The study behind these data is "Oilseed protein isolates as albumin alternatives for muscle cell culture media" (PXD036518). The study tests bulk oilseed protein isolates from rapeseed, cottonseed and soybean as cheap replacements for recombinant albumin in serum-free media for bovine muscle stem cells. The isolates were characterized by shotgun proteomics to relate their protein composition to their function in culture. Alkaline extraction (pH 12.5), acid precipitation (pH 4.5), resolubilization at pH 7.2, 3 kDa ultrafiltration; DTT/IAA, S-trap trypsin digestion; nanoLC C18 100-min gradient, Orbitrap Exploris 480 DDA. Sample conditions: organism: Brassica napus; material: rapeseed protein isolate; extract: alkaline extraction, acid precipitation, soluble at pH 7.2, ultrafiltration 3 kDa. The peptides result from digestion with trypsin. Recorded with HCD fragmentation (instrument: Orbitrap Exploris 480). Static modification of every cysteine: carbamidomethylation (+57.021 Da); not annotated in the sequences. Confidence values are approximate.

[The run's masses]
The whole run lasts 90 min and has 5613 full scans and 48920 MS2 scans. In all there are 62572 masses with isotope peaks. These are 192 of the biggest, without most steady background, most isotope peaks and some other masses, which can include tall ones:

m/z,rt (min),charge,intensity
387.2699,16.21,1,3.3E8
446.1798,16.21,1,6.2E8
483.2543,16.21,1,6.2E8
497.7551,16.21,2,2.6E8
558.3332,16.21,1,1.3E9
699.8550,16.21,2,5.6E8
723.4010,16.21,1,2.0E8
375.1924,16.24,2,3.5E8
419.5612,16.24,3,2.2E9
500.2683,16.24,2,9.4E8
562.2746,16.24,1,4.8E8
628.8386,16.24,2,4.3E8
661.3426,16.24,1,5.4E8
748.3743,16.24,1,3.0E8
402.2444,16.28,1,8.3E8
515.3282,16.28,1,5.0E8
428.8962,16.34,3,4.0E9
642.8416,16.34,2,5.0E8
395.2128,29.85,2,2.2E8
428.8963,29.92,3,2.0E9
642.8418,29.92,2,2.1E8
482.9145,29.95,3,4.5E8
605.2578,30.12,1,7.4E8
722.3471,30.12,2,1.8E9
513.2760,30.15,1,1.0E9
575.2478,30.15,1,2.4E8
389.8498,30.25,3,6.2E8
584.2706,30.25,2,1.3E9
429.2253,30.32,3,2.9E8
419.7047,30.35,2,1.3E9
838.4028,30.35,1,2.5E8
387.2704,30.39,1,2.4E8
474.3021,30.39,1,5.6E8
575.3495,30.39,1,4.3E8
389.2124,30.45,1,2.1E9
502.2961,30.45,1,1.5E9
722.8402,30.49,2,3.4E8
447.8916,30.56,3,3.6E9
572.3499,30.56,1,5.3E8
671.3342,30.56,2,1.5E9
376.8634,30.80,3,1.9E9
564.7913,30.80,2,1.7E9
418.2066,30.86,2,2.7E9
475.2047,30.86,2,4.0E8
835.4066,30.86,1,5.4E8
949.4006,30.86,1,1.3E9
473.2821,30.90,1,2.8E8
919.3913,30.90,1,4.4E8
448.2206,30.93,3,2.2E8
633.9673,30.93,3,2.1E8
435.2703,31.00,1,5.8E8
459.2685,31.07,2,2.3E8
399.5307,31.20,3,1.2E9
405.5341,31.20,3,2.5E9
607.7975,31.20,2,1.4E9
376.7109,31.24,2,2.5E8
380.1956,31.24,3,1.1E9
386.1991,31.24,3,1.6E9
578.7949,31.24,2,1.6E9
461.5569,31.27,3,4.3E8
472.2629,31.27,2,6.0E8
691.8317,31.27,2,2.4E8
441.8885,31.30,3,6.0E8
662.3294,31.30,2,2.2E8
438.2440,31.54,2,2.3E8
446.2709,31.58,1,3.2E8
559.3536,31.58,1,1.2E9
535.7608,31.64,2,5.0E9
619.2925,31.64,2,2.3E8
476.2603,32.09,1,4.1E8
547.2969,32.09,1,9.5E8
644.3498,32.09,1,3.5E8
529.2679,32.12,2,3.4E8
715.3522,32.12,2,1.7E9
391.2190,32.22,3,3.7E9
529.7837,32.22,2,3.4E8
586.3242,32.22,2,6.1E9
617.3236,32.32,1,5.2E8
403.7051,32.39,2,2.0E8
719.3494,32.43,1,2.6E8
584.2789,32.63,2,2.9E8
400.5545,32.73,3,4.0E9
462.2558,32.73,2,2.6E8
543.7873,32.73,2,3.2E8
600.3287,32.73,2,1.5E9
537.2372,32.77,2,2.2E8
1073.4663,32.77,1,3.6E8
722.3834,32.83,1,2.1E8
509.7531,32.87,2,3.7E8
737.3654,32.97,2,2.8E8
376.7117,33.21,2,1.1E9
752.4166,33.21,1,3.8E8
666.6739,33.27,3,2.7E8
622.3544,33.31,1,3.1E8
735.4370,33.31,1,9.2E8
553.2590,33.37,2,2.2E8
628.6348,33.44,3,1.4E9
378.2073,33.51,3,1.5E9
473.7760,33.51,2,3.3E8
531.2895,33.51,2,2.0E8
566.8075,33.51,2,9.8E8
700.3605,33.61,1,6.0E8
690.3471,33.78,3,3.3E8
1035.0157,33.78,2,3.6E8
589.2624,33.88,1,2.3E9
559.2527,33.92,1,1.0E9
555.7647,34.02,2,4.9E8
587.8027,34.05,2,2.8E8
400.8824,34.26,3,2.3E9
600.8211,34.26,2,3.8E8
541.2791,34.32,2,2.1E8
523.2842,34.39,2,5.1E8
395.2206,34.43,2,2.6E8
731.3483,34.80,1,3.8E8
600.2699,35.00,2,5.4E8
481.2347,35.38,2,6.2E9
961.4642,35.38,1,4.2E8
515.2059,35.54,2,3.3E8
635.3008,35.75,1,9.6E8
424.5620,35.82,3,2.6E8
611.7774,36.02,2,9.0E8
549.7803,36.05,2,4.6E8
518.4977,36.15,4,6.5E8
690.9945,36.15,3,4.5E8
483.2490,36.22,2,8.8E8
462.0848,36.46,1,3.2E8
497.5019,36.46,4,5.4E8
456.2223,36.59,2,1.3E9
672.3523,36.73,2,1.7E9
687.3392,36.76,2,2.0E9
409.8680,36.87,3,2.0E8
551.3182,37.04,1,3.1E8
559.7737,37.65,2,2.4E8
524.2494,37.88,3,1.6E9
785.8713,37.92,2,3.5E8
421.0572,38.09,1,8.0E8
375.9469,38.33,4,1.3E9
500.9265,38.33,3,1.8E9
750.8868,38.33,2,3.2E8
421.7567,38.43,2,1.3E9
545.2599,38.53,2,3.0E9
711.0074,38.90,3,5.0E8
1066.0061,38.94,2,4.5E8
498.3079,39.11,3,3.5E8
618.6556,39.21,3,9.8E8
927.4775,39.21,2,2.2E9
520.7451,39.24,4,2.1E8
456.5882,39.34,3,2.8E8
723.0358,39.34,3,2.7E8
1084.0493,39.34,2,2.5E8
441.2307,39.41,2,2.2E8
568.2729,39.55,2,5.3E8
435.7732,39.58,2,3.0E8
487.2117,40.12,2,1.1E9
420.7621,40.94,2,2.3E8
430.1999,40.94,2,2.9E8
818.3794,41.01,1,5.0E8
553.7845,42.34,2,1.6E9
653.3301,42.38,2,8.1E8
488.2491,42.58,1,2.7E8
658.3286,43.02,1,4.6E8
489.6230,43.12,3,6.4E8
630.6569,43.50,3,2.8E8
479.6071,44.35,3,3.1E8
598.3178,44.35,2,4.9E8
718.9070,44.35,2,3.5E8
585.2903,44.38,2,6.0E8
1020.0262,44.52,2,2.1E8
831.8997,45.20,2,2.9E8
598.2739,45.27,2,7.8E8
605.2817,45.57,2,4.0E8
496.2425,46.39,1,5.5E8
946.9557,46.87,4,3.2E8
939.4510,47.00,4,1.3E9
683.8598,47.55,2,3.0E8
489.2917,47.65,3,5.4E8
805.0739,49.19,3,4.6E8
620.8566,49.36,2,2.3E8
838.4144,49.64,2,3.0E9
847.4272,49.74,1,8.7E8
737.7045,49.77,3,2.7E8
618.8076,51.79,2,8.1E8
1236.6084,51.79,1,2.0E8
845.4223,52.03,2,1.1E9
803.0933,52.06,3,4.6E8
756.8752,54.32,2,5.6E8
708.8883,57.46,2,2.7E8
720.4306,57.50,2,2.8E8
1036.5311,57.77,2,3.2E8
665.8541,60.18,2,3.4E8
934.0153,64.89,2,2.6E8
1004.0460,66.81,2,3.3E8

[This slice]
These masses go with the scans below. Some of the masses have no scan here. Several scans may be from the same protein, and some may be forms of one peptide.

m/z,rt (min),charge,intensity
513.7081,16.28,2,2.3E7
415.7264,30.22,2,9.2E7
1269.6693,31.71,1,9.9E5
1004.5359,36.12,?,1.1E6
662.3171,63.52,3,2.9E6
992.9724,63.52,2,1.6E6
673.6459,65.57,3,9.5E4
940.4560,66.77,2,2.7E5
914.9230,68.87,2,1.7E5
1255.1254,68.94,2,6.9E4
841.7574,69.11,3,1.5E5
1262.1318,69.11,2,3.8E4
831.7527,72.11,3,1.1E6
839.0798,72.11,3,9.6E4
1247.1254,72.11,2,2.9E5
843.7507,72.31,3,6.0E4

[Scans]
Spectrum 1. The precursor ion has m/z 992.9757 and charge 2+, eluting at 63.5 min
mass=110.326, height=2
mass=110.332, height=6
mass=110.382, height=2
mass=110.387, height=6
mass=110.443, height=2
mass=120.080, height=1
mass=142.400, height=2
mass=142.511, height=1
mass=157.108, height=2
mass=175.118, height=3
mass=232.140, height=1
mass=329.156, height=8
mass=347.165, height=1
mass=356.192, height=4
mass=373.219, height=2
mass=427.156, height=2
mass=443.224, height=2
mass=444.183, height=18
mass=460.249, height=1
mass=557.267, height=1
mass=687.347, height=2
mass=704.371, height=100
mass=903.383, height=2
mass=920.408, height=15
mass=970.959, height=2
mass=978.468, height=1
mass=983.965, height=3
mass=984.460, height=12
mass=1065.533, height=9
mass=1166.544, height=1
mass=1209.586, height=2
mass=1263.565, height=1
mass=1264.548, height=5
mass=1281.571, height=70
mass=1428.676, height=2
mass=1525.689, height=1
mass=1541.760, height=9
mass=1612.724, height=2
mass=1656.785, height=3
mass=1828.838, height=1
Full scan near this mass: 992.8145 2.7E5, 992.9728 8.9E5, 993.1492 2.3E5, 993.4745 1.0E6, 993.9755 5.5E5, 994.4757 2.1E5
Assigned peaks:
175.118 → y1
373.219 → y3
460.249 → y4
704.371 → y6
1065.533 → y9
1428.676 → y12
1541.760 → y13
1656.785 → y14
1828.838 → y16
329.156 → b3
444.183 → b4
557.267 → b5
920.408 → b8
1166.544 → b10
1281.571 → b11
1525.689 → b13
1612.724 → b14
157.108 → y1-H2O
356.192 → y3-NH3
443.224 → y4-NH3
687.347 → y6-NH3
427.156 → b4-NH3
903.383 → b8-NH3
1263.565 → b11-H2O
1264.548 → b11-NH3
983.965 → parent-H2O++
984.460 → parent-NH3++
120.080 → imm(F)
Candidates:
- RGDDIFTDVFDPFSPTR: 99%
Protein: hypothetical protein (DARMORV10_C01P20640.1, A0A816RB81)

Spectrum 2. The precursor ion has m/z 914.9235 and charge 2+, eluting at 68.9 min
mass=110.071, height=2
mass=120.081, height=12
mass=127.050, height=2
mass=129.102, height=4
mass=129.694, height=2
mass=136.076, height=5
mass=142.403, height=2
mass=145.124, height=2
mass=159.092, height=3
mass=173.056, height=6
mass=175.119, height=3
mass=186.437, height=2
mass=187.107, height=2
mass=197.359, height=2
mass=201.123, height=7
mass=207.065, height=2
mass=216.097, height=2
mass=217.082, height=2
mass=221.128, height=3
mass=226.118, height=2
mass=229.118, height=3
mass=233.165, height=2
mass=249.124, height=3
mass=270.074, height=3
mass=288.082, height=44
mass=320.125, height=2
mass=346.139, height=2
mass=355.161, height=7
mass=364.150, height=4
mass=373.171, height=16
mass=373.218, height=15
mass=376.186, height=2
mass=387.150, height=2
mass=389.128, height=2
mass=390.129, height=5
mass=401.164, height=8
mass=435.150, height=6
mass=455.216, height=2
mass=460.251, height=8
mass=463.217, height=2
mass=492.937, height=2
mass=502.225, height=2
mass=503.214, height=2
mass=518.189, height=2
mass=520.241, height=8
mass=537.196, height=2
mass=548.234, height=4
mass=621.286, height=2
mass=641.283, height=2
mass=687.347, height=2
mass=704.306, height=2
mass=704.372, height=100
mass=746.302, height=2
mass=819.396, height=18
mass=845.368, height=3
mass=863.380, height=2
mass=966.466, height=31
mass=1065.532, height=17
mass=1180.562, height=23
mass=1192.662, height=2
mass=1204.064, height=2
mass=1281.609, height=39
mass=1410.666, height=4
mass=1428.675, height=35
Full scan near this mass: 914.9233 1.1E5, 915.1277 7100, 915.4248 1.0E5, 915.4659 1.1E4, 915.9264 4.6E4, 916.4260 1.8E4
Against scan 1, this peptide measures about 156.10 Da lighter. The peaks in common include that scan's y1, y3, y4, y6, y9 and y12. Shifted by that mass: that scan's b3 to 173.056 (b2 here), b4 to 288.082 (b3 here), b5 to 401.164 (b4 here).
Assigned peaks:
175.119 → y1
373.218 → y3
460.251 → y4
704.372 → y6
819.396 → y7
966.466 → y8
1065.532 → y9
1180.562 → y10
1281.609 → y11
1428.675 → y12
173.056 → b2
288.082 → b3
401.164 → b4
548.234 → b5
863.380 → b8
687.347 → y6-NH3
1410.666 → y12-H2O
270.074 → b3-H2O
746.302 → b7-H2O
845.368 → b8-H2O
373.171 → a4
520.241 → a5
201.123 → int. DI-CO
217.082 → int. TD
221.128 → int. FT-CO
229.118 → int. DI
249.124 → int. FT
346.139 → int. FTD-H2O
364.150 → int. FTD
376.186 → int. DIF
463.217 → int. FTDV
120.081 → imm(F)
Candidates:
- GDDIFTDVFDPFSPTR: 99%
Protein: hypothetical protein (DARMORV10_C01P20640.1, A0A816RB81)

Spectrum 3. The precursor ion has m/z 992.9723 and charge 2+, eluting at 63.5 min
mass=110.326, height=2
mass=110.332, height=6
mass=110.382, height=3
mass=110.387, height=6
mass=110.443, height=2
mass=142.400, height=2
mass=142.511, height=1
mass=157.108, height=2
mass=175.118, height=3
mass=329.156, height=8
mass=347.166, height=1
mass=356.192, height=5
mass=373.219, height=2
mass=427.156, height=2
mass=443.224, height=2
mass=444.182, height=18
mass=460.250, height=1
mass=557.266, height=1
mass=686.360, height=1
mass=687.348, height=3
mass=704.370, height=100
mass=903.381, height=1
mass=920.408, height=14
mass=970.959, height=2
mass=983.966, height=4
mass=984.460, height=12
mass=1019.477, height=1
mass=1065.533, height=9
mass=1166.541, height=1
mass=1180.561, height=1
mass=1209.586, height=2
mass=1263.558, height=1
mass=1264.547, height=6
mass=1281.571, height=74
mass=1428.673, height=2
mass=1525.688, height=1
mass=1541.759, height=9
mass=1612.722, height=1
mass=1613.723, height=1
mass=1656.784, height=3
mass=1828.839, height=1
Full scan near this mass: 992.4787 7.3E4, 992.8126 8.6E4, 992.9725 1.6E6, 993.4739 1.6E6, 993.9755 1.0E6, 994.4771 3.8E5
Same precursor as scan 1 and at about the same time. Shared peaks include scan 1's y3, y4, y6, y9, y12, y13, y14 and y16.
Assigned peaks:
175.118 → y1
373.219 → y3
460.250 → y4
704.370 → y6
1065.533 → y9
1180.561 → y10
1428.673 → y12
1541.759 → y13
1656.784 → y14
1828.839 → y16
329.156 → b3
444.182 → b4
557.266 → b5
920.408 → b8
1019.477 → b9
1166.541 → b10
1281.571 → b11
1525.688 → b13
1612.722 → b14
157.108 → y1-H2O
356.192 → y3-NH3
443.224 → y4-NH3
686.360 → y6-H2O
687.348 → y6-NH3
427.156 → b4-NH3
903.381 → b8-NH3
1263.558 → b11-H2O
1264.547 → b11-NH3
983.966 → parent-H2O++
984.460 → parent-NH3++
1613.723 → b14 13C
Candidates:
- RGDDIFTDVFDPFSPTR: 99%
Protein: hypothetical protein (DARMORV10_C01P20640.1, A0A816RB81)

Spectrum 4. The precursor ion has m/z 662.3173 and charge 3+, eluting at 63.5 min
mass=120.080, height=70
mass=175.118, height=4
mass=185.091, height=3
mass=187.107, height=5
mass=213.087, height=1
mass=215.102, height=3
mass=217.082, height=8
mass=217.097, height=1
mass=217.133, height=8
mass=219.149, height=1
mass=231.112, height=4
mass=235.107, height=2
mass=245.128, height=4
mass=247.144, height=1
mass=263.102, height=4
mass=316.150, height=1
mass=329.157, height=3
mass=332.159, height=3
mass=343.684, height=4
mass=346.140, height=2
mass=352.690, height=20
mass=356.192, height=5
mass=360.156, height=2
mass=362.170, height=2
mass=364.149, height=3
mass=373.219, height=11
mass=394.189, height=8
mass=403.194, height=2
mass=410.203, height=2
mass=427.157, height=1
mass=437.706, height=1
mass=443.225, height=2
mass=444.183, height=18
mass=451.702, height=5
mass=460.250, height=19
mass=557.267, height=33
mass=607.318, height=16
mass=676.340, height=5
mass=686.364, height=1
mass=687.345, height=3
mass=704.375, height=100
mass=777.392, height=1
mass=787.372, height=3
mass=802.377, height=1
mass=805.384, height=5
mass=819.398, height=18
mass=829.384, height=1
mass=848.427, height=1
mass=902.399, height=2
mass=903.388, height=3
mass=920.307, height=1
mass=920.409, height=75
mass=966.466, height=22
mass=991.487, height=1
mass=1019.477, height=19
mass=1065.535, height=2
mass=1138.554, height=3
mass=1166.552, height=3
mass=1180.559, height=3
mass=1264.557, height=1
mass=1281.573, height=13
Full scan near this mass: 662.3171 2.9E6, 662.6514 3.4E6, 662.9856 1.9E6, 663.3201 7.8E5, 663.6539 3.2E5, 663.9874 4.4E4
Same neutral mass as scan 3, at another charge and at about the same time. Shared peaks include scan 3's b10, b11, y1, y3, y4, y6, y9 and y10.
Assigned peaks:
175.118 → y1
373.219 → y3
460.250 → y4
607.318 → y5
704.375 → y6
352.690 → y6++
819.398 → y7
410.203 → y7++
966.466 → y8
1065.535 → y9
1180.559 → y10
329.157 → b3
444.183 → b4
557.267 → b5
805.384 → b7
403.194 → b7++
920.409 → b8
1019.477 → b9
1166.552 → b10
1281.573 → b11
356.192 → y3-NH3
443.225 → y4-NH3
686.364 → y6-H2O
687.345 → y6-NH3
343.684 → y6-H2O++
802.377 → y7-NH3
427.157 → b4-NH3
787.372 → b7-H2O
394.189 → b7-H2O++
902.399 → b8-H2O
903.388 → b8-NH3
451.702 → b8-H2O++
1264.557 → b11-NH3
777.392 → a7
991.487 → a9
1138.554 → a10
185.091 → int. SP
187.107 → int. DV-CO
213.087 → int. DP
215.102 → int. DV
217.082 → int. TD
217.097 → int. FS-H2O
217.133 → int. PF-CO
219.149 → int. VF-CO
235.107 → int. FS
245.128 → int. PF
247.144 → int. VF
263.102 → int. FD
316.150 → int. TDV
332.159 → int. PFS
346.140 → int. FTD-H2O
360.156 → int. FDP
362.170 → int. DVF
364.149 → int. FTD
120.080 → imm(F)
Candidates:
- RGDDIFTDVFDPFSPTR: 99%
Protein: hypothetical protein (DARMORV10_C01P20640.1, A0A816RB81)

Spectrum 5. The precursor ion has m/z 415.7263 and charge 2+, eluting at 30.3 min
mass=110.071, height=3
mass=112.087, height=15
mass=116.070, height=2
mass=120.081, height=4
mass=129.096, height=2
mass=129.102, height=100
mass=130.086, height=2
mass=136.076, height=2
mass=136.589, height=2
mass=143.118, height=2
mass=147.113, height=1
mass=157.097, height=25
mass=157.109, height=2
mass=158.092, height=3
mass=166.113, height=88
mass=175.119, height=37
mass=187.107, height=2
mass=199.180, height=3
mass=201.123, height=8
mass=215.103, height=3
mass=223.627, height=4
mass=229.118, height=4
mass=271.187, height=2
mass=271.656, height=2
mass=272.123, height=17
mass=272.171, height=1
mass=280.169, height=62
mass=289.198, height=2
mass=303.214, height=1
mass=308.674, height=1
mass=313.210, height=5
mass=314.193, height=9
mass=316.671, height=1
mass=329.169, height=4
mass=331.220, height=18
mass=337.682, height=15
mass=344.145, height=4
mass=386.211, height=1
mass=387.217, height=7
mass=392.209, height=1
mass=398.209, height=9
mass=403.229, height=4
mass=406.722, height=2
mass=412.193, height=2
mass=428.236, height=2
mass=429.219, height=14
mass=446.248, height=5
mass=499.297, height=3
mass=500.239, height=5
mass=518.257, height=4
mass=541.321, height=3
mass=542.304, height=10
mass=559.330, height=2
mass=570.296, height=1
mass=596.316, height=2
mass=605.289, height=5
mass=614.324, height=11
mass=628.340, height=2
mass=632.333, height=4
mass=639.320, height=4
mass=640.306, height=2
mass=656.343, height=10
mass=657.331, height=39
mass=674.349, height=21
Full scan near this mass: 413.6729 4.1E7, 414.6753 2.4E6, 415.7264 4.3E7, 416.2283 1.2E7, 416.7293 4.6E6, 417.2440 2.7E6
Assigned peaks:
175.119 → y1
331.220 → y2
446.248 → y3
559.330 → y4
280.169 → y4++
674.349 → y5
337.682 → y5++
387.217 → y6++
157.097 → b2
272.123 → b3
500.239 → b5
656.343 → b6
157.109 → y1-H2O
158.092 → y1-NH3
313.210 → y2-H2O
314.193 → y2-NH3
428.236 → y3-H2O
429.219 → y3-NH3
541.321 → y4-H2O
542.304 → y4-NH3
271.656 → y4-NH3++
657.331 → y5-NH3
329.169 → y5-NH3++
129.102 → a2
628.340 → a6
406.722 → parent-H2O++
187.107 → int. VD-CO
201.123 → int. DI-CO
215.103 → int. VD
229.118 → int. DI
344.145 → int. DID
112.087 → imm(R-NH3)
Candidates:
- GVDIDRR: 99%
Protein: hypothetical protein (DARMORV10_C01P20640.1, A0A816RB81)

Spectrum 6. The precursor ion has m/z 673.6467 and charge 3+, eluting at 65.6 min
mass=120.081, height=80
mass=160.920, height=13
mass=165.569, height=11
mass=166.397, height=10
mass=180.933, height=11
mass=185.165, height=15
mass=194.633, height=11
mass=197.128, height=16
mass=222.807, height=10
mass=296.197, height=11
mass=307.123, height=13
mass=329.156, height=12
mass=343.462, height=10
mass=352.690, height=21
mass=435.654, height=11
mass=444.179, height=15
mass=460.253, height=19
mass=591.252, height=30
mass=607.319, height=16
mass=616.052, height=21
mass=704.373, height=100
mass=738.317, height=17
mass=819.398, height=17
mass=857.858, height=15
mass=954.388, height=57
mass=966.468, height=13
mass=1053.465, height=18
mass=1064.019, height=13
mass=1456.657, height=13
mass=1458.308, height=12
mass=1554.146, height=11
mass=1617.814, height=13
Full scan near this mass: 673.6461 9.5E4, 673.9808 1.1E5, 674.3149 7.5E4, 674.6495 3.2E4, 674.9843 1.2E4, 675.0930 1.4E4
Assigned peaks:
460.253 → y4
607.319 → y5
704.373 → y6
352.690 → y6++
819.398 → y7
966.468 → y8
329.156 → b3
444.179 → b4
591.252 → b5
738.317 → b6
954.388 → b8
1053.465 → b9
120.081 → imm(F)
Candidates:
- RGDDFFTDVFDPFSPTR: 99%
Protein: a variant or close relative of hypothetical protein (DARMORV10_C01P20640.1, A0A816RB81)

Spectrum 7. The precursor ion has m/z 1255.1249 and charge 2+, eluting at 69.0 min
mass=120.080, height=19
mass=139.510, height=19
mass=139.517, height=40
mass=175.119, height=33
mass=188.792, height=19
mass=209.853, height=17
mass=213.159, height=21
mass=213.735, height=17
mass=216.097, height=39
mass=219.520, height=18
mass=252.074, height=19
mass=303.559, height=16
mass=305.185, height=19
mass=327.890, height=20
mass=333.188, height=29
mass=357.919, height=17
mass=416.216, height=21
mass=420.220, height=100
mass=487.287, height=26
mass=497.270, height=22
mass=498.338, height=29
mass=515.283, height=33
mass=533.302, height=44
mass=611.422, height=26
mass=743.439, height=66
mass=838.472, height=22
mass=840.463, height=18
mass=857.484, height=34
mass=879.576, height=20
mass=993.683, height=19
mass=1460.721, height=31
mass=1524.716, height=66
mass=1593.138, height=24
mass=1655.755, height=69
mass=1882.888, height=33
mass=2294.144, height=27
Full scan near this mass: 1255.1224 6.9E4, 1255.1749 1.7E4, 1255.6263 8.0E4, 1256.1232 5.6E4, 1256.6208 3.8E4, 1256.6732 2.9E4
Assigned peaks:
175.119 → y1
333.188 → y3
420.220 → y4
533.302 → y5
743.439 → y7
857.484 → y8
416.216 → b4
515.283 → b5
840.463 → y8-NH3
497.270 → b5-H2O
838.472 → b8-NH3
487.287 → a5
213.159 → int. VL
216.097 → int. SQ
120.080 → imm(F)
Candidates:
- SISQVLNLM(+15.99)DQFMENPLLSASR: 50%
- SISQVLNLMDQFM(+15.99)ENPLLSASR: 35%
Protein: hypothetical protein (DARMORV10_C01P20640.1, A0A816RB81)

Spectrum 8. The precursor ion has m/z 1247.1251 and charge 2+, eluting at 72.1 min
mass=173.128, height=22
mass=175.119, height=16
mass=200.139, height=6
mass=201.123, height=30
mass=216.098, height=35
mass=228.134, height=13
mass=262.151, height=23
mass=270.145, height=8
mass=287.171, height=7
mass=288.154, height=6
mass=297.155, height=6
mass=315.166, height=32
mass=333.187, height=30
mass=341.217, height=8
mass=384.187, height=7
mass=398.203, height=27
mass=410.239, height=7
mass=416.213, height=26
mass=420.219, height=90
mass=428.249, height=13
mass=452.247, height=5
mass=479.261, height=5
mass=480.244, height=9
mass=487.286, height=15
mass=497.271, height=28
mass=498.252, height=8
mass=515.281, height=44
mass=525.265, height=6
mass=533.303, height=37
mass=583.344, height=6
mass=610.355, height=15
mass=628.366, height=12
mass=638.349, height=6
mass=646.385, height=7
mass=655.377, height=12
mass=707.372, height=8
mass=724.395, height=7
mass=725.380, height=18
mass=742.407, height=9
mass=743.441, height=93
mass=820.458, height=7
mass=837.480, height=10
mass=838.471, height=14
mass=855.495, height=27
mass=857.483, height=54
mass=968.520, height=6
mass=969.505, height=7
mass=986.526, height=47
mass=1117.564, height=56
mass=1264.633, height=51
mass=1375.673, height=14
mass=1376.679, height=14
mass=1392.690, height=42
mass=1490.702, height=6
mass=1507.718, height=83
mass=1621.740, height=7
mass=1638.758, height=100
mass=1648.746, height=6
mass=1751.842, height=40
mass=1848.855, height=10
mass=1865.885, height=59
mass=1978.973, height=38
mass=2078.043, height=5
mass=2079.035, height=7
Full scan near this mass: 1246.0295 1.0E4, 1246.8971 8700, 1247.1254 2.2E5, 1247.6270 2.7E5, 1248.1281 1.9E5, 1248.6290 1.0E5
Assigned peaks:
175.119 → y1
262.151 → y2
333.187 → y3
420.219 → y4
533.303 → y5
646.385 → y6
743.441 → y7
857.483 → y8
1117.564 → y10
1264.633 → y11
1392.690 → y12
1638.758 → y14
1751.842 → y15
1865.885 → y16
1978.973 → y17
2078.043 → y18
201.123 → b2
288.154 → b3
416.213 → b4
515.281 → b5
628.366 → b6
742.407 → b7
855.495 → b8
986.526 → b9
1376.679 → b12
1507.718 → b13
1375.673 → y12-NH3
1621.740 → y14-NH3
1848.855 → y16-NH3
270.145 → b3-H2O
398.203 → b4-H2O
497.271 → b5-H2O
498.252 → b5-NH3
610.355 → b6-H2O
724.395 → b7-H2O
725.380 → b7-NH3
837.480 → b8-H2O
838.471 → b8-NH3
968.520 → b9-H2O
969.505 → b9-NH3
1490.702 → b13-NH3
173.128 → a2
487.286 → a5
200.139 → int. QV-CO
216.098 → int. SQ
228.134 → int. QV
297.155 → int. SQV-H2O
315.166 → int. SQV
341.217 → int. QVL
428.249 → int. ISQV
2079.035 → y18 13C
Candidates:
- SISQVLNLMDQFMENPLLSASR: 99%
Protein: hypothetical protein (DARMORV10_C01P20640.1, A0A816RB81)

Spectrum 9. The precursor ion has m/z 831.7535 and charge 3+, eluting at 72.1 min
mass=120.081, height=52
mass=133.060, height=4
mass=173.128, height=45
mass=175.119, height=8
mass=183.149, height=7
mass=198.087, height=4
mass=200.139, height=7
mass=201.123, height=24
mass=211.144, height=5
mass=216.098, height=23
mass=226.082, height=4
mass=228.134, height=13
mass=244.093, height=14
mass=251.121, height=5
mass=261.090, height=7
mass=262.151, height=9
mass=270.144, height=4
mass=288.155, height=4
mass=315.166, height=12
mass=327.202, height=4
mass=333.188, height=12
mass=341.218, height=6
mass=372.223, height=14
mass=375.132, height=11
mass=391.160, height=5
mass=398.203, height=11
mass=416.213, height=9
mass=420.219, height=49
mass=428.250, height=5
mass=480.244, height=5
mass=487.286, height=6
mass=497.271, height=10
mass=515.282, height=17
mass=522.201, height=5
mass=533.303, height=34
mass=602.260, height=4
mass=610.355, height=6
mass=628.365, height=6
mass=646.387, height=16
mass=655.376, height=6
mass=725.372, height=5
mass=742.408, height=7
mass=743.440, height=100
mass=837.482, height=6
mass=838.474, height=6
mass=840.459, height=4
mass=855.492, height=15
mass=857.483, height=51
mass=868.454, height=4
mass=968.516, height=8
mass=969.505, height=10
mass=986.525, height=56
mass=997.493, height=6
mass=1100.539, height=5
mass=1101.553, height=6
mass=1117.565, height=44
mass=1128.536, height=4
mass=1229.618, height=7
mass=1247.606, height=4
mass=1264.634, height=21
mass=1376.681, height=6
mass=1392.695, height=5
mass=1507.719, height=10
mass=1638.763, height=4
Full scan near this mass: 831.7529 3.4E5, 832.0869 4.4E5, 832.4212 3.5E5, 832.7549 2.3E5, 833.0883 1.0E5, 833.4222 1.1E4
The same neutral mass as scan 8, at another charge and at about the same time. Shared peaks include that scan's y5, y6, y7, y8, y10, y11, y12 and y14.
Assigned peaks:
175.119 → y1
262.151 → y2
333.188 → y3
420.219 → y4
533.303 → y5
646.387 → y6
743.440 → y7
372.223 → y7++
857.483 → y8
1117.565 → y10
1264.634 → y11
1392.695 → y12
1638.763 → y14
201.123 → b2
288.155 → b3
416.213 → b4
515.282 → b5
628.365 → b6
742.408 → b7
855.492 → b8
986.525 → b9
1101.553 → b10
1229.618 → b11
1376.681 → b12
1507.719 → b13
840.459 → y8-NH3
1100.539 → y10-NH3
1247.606 → y11-NH3
270.144 → b3-H2O
398.203 → b4-H2O
497.271 → b5-H2O
610.355 → b6-H2O
837.482 → b8-H2O
968.516 → b9-H2O
969.505 → b9-NH3
173.128 → a2
487.286 → a5
183.149 → int. PL-CO
198.087 → int. SQ-H2O
200.139 → int. QV-CO
211.144 → int. PL
216.098 → int. SQ
228.134 → int. QV
244.093 → int. DQ
261.090 → int. ME
315.166 → int. SQV
327.202 → int. VLN
341.218 → int. QVL
375.132 → int. MDQ
391.160 → int. DQF
428.250 → int. ISQV
522.201 → int. MDQF
120.081 → imm(F)
Candidates:
- SISQVLNLMDQFMENPLLSASR: 99%
Protein: hypothetical protein (DARMORV10_C01P20640.1, A0A816RB81)

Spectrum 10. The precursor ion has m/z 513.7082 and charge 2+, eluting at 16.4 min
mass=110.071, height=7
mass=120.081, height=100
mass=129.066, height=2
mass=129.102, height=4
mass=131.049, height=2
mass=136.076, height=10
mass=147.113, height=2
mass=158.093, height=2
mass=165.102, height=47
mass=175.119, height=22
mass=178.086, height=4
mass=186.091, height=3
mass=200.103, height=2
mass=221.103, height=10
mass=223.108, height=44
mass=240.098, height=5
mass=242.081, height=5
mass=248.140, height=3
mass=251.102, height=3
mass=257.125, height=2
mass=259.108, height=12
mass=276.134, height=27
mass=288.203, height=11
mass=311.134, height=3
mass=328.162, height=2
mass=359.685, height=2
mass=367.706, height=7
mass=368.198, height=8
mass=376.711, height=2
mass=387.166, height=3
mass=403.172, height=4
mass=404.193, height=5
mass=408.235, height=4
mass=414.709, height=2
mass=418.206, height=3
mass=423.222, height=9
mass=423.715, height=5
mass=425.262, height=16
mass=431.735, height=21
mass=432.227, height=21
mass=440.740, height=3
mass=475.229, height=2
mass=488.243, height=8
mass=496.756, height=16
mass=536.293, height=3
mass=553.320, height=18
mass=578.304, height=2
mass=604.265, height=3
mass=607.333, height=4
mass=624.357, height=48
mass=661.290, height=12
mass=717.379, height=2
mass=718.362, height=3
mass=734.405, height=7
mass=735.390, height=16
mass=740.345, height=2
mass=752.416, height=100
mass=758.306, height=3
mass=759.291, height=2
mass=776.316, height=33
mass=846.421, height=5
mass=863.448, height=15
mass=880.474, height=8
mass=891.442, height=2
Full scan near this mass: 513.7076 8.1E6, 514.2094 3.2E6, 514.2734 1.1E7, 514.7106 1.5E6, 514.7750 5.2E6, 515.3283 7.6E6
Assigned peaks:
175.119 → y1
418.206 → y3
604.265 → y5
661.290 → y6
776.316 → y7
251.102 → b2
158.093 → y1-NH3
758.306 → y7-H2O
759.291 → y7-NH3
223.108 → a2
136.076 → imm(Y)
Candidates:
- SYDGGENER: 99%
Protein: hypothetical protein (DARMORV10_C01P20640.1, A0A816RB81)

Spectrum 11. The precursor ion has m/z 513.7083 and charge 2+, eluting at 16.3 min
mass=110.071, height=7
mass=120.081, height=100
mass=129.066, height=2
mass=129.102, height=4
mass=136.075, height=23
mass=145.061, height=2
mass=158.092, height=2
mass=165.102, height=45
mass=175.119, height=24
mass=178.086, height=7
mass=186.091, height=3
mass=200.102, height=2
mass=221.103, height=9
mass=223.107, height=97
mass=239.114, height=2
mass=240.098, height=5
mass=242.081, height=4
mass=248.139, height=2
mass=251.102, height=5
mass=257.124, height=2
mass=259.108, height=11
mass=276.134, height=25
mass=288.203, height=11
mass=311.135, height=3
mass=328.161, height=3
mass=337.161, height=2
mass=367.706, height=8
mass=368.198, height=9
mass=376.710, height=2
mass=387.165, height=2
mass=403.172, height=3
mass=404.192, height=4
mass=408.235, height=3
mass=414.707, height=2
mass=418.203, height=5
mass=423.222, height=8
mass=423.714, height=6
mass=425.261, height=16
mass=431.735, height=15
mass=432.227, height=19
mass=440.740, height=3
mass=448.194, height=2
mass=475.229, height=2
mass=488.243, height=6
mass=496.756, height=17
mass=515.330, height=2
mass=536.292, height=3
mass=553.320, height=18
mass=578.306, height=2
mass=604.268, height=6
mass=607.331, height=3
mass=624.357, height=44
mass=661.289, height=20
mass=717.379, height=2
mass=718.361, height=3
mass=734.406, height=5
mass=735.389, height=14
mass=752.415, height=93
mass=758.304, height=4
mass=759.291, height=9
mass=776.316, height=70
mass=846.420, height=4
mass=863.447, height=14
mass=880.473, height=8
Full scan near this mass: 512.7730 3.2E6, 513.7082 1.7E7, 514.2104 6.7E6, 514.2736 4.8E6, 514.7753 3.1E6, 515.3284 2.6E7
The same precursor as scan 10 and at about the same time. Recurring here: scan 10's b2, y1, y3, y5, y6 and y7.
Assigned peaks:
175.119 → y1
418.203 → y3
604.268 → y5
661.289 → y6
776.316 → y7
251.102 → b2
158.092 → y1-NH3
758.304 → y7-H2O
759.291 → y7-NH3
223.107 → a2
136.075 → imm(Y)
Candidates:
- SYDGGENER: 99%
Protein: hypothetical protein (DARMORV10_C01P20640.1, A0A816RB81)

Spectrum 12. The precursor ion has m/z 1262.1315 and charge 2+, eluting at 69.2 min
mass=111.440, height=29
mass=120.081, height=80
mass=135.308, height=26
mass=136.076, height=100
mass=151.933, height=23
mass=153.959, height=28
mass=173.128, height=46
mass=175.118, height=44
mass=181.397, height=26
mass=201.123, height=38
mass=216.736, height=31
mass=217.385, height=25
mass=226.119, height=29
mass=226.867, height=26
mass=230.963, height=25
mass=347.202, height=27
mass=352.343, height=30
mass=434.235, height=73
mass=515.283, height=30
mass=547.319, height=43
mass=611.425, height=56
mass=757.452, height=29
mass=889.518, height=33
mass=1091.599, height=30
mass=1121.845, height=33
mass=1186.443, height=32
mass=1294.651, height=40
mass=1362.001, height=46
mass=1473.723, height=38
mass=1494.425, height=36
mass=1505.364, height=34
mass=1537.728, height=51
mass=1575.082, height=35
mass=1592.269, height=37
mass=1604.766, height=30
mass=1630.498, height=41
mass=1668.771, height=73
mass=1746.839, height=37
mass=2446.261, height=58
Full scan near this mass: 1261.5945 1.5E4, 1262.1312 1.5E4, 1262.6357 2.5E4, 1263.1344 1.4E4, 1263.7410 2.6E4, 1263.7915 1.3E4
Assigned peaks:
175.118 → y1
347.202 → y3
434.235 → y4
547.319 → y5
757.452 → y7
1294.651 → y11
1537.728 → y13
1668.771 → y14
201.123 → b2
515.283 → b5
1473.723 → y13-CH4SO
1604.766 → y14-CH4SO
173.128 → a2
120.081 → imm(F)
Candidates:
- SISQVLNLMDQFM(+15.99)ENPLLSATR: 90%
Protein: a variant or close relative of hypothetical protein (DARMORV10_C01P20640.1, A0A816RB81)

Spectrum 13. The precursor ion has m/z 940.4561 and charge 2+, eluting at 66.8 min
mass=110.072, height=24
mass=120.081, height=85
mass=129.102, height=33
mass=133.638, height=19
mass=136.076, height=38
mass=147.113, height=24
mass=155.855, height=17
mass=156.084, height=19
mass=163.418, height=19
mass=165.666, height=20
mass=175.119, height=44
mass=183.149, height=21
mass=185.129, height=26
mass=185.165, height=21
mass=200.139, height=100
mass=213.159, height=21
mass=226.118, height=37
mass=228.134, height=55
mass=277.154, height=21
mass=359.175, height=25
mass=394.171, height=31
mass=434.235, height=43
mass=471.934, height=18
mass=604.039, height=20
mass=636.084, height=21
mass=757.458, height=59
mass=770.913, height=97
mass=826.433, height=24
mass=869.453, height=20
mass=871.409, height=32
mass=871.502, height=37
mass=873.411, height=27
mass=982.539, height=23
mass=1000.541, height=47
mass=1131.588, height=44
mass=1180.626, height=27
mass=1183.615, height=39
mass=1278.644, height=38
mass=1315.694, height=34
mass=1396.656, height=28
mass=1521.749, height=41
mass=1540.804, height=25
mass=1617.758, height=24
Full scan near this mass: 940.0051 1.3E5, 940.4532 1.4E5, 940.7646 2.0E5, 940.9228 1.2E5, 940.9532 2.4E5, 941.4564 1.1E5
Relative to scan 12, this peptide measures about 643.35 Da lighter. The peaks in common include that scan's y1, y4 and y7.
Assigned peaks:
175.119 → y1
434.235 → y4
757.458 → y7
871.502 → y8
1000.541 → y9
1131.588 → y10
1278.644 → y11
1521.749 → y13
228.134 → b2
359.175 → b3
982.539 → y9-H2O
200.139 → a2
120.081 → imm(F)
Candidates:
- NLMDQFMENPLLSATR: 99%
Protein: a variant or close relative of hypothetical protein (DARMORV10_C01P20640.1, A0A816RB81)

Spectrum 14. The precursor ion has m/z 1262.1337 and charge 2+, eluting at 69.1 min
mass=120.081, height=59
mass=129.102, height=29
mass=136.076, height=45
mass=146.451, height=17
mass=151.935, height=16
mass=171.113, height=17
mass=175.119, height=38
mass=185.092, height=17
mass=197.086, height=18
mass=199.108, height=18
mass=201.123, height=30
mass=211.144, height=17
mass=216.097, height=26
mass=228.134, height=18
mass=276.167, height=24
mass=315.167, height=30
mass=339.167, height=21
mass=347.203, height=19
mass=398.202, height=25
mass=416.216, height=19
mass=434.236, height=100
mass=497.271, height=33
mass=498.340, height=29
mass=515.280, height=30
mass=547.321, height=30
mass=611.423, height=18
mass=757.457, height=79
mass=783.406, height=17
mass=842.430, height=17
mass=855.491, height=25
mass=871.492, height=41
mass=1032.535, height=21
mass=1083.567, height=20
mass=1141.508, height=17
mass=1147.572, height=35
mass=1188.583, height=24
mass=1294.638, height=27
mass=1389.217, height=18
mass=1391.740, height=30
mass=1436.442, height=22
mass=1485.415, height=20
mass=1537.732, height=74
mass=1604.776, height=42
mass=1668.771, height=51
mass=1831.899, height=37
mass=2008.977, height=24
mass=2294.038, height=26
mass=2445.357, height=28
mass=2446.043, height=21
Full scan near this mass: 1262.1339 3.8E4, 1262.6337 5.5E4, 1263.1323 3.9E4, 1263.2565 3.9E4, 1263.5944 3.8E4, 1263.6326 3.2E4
Same precursor as scan 12 and at about the same time. Shared peaks include scan 12's y1, y3, y4, y5, y7, y11, y13 and y14.
Assigned peaks:
175.119 → y1
276.167 → y2
347.203 → y3
434.236 → y4
547.321 → y5
757.457 → y7
871.492 → y8
1147.572 → y10
1294.638 → y11
1537.732 → y13
1668.771 → y14
2008.977 → y17
201.123 → b2
416.216 → b4
515.280 → b5
855.491 → b8
1604.776 → y14-CH4SO
1831.899 → y16-CH4SO
398.202 → b4-H2O
497.271 → b5-H2O
211.144 → int. PL
216.097 → int. SQ
228.134 → int. QV
315.167 → int. SQV
120.081 → imm(F)
Candidates:
- SISQVLNLMDQFM(+15.99)ENPLLSATR: 99%
Protein: a variant or close relative of hypothetical protein (DARMORV10_C01P20640.1, A0A816RB81)

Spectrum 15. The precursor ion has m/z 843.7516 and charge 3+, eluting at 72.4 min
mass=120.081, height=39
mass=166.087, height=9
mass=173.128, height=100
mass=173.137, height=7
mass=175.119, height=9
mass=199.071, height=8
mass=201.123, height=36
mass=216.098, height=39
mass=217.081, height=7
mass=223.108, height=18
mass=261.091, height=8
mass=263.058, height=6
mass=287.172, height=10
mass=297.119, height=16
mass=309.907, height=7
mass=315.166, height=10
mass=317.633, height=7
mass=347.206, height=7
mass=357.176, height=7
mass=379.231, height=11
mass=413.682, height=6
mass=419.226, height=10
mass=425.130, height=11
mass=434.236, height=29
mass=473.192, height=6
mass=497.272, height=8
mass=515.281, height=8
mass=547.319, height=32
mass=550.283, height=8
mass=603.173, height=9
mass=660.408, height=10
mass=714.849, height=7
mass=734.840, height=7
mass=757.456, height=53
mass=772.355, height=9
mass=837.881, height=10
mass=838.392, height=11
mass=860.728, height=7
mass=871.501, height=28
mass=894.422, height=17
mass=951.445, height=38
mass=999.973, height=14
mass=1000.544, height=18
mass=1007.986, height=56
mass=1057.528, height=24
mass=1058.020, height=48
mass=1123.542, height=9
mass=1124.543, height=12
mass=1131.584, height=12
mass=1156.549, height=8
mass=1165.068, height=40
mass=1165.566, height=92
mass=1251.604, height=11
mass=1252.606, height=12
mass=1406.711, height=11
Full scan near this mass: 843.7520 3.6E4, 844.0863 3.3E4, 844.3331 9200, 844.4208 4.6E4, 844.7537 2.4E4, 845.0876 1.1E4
Relative to scan 14, this peptide measures about 5.98 Da heavier. The peaks in common include that scan's b2, b5, y1, y3, y4, y5, y7 and y8.
Assigned peaks:
175.119 → y1
347.206 → y3
434.236 → y4
547.319 → y5
660.408 → y6
757.456 → y7
379.231 → y7++
871.501 → y8
1000.544 → y9
1131.584 → y10
1406.711 → y12
772.355 → y13++
837.881 → y14++
894.422 → y15++
951.445 → y16++
1007.986 → y17++
1057.528 → y18++
1165.068 → y20++
201.123 → b2
515.281 → b5
1123.542 → b10
1251.604 → b11
1156.549 → y20-NH3++
497.272 → b5-H2O
173.128 → a2
216.098 → int. SQ
261.091 → int. ME
315.166 → int. SQV
120.081 → imm(F)
1058.020 → y18++ 13C
1124.543 → b10 13C
1165.566 → y20++ 13C
1252.606 → b11 13C
Candidates:
- SISQVLNLMDQFMENPLLSATR plus a sodium ion in place of a proton (+21.982 Da), site not determined: 90%
Protein: a variant or close relative of hypothetical protein (DARMORV10_C01P20640.1, A0A816RB81)

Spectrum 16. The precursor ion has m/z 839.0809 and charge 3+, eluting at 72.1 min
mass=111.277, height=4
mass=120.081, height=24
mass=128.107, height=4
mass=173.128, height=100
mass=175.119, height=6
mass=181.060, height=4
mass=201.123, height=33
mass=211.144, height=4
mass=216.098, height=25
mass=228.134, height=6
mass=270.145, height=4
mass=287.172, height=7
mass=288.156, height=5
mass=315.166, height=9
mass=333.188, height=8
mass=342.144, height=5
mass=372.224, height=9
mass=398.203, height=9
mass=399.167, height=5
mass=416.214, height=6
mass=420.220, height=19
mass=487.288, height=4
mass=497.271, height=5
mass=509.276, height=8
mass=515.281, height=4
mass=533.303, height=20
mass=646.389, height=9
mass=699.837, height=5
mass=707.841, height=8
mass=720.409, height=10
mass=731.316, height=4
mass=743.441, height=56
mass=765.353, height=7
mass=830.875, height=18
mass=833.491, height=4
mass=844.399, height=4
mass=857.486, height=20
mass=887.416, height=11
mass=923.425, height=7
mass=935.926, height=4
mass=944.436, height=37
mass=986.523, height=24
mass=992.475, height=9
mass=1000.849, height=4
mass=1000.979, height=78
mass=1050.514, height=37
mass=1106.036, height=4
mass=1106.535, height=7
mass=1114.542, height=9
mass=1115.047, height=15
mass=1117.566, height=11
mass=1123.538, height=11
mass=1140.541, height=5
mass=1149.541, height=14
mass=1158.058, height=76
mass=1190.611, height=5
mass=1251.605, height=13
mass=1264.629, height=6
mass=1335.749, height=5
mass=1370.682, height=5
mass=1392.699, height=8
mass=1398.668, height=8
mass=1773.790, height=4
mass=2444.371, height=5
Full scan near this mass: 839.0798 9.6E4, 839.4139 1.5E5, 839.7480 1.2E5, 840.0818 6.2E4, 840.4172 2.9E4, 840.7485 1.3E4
Against scan 9, the neutral mass is about 21.98 Da heavier. Shared peaks include that scan's y5, y6, y7, y7++, y8, y10, y11 and y12. Shifted by that mass: scan 9's b10 to 1123.538, b11 to 1251.605, b12 to 1398.668.
Assigned peaks:
175.119 → y1
333.188 → y3
420.220 → y4
533.303 → y5
646.389 → y6
743.441 → y7
372.224 → y7++
857.486 → y8
1117.566 → y10
1264.629 → y11
1392.699 → y12
765.353 → y13++
830.875 → y14++
887.416 → y15++
944.436 → y16++
1000.979 → y17++
1050.514 → y18++
1114.542 → y19++
1158.058 → y20++
201.123 → b2
288.156 → b3
416.214 → b4
515.281 → b5
1123.538 → b10
1251.605 → b11
1398.668 → b12
935.926 → y16-NH3++
992.475 → y17-NH3++
1106.036 → y19-NH3++
1149.541 → y20-NH3++
270.145 → b3-H2O
398.203 → b4-H2O
497.271 → b5-H2O
173.128 → a2
487.288 → a5
1370.682 → a12
211.144 → int. PL
216.098 → int. SQ
228.134 → int. QV
315.166 → int. SQV
120.081 → imm(F)
1106.535 → y19-NH3++ 13C
1115.047 → y19++ 13C
Candidates:
- SISQVLNLMDQFMENPLLSASR and a sodium ion in place of a proton (+21.982 Da), position not fixed by the fragments: 90%
Protein: hypothetical protein (DARMORV10_C01P20640.1, A0A816RB81)

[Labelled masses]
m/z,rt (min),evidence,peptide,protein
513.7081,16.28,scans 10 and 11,SYDGGENER,hypothetical protein (A0A816RB81)
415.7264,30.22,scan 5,GVDIDRR,hypothetical protein (A0A816RB81)
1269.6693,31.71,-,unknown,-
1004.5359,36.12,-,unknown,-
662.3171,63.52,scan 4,RGDDIFTDVFDPFSPTR,hypothetical protein (A0A816RB81)
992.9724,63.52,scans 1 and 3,RGDDIFTDVFDPFSPTR,hypothetical protein (A0A816RB81)
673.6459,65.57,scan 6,RGDDFFTDVFDPFSPTR,a variant or close relative of hypothetical protein (A0A816RB81)
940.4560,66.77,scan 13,NLMDQFMENPLLSATR,a variant or close relative of hypothetical protein (A0A816RB81)
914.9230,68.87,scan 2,GDDIFTDVFDPFSPTR,hypothetical protein (A0A816RB81)
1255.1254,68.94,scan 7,SISQVLNLM(+15.99)DQFMENPLLSASR (site uncertain),hypothetical protein (A0A816RB81)
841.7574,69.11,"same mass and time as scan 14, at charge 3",SISQVLNLMDQFM(+15.99)ENPLLSATR,a variant or close relative of hypothetical protein (A0A816RB81)
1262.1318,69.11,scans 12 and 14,SISQVLNLMDQFM(+15.99)ENPLLSATR,a variant or close relative of hypothetical protein (A0A816RB81)
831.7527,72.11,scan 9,SISQVLNLMDQFMENPLLSASR,hypothetical protein (A0A816RB81)
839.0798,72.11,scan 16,"SISQVLNLMDQFMENPLLSASR, carrying a sodium ion in place of a proton (+21.982 Da) at an undetermined site",hypothetical protein (A0A816RB81)
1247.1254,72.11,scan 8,SISQVLNLMDQFMENPLLSASR,hypothetical protein (A0A816RB81)
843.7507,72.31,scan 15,"SISQVLNLMDQFMENPLLSATR, carrying a sodium ion in place of a proton (+21.982 Da) at an undetermined site",a variant or close relative of hypothetical protein (A0A816RB81)

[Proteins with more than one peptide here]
- Scans 1, 2, 3, 4, 5, 6, 7, 8, 9, 10, 11, 12, 13, 14, 15 and 16: 8 peptides of hypothetical protein (DARMORV10_C01P20640.1, A0A816RB81) or of its close relatives.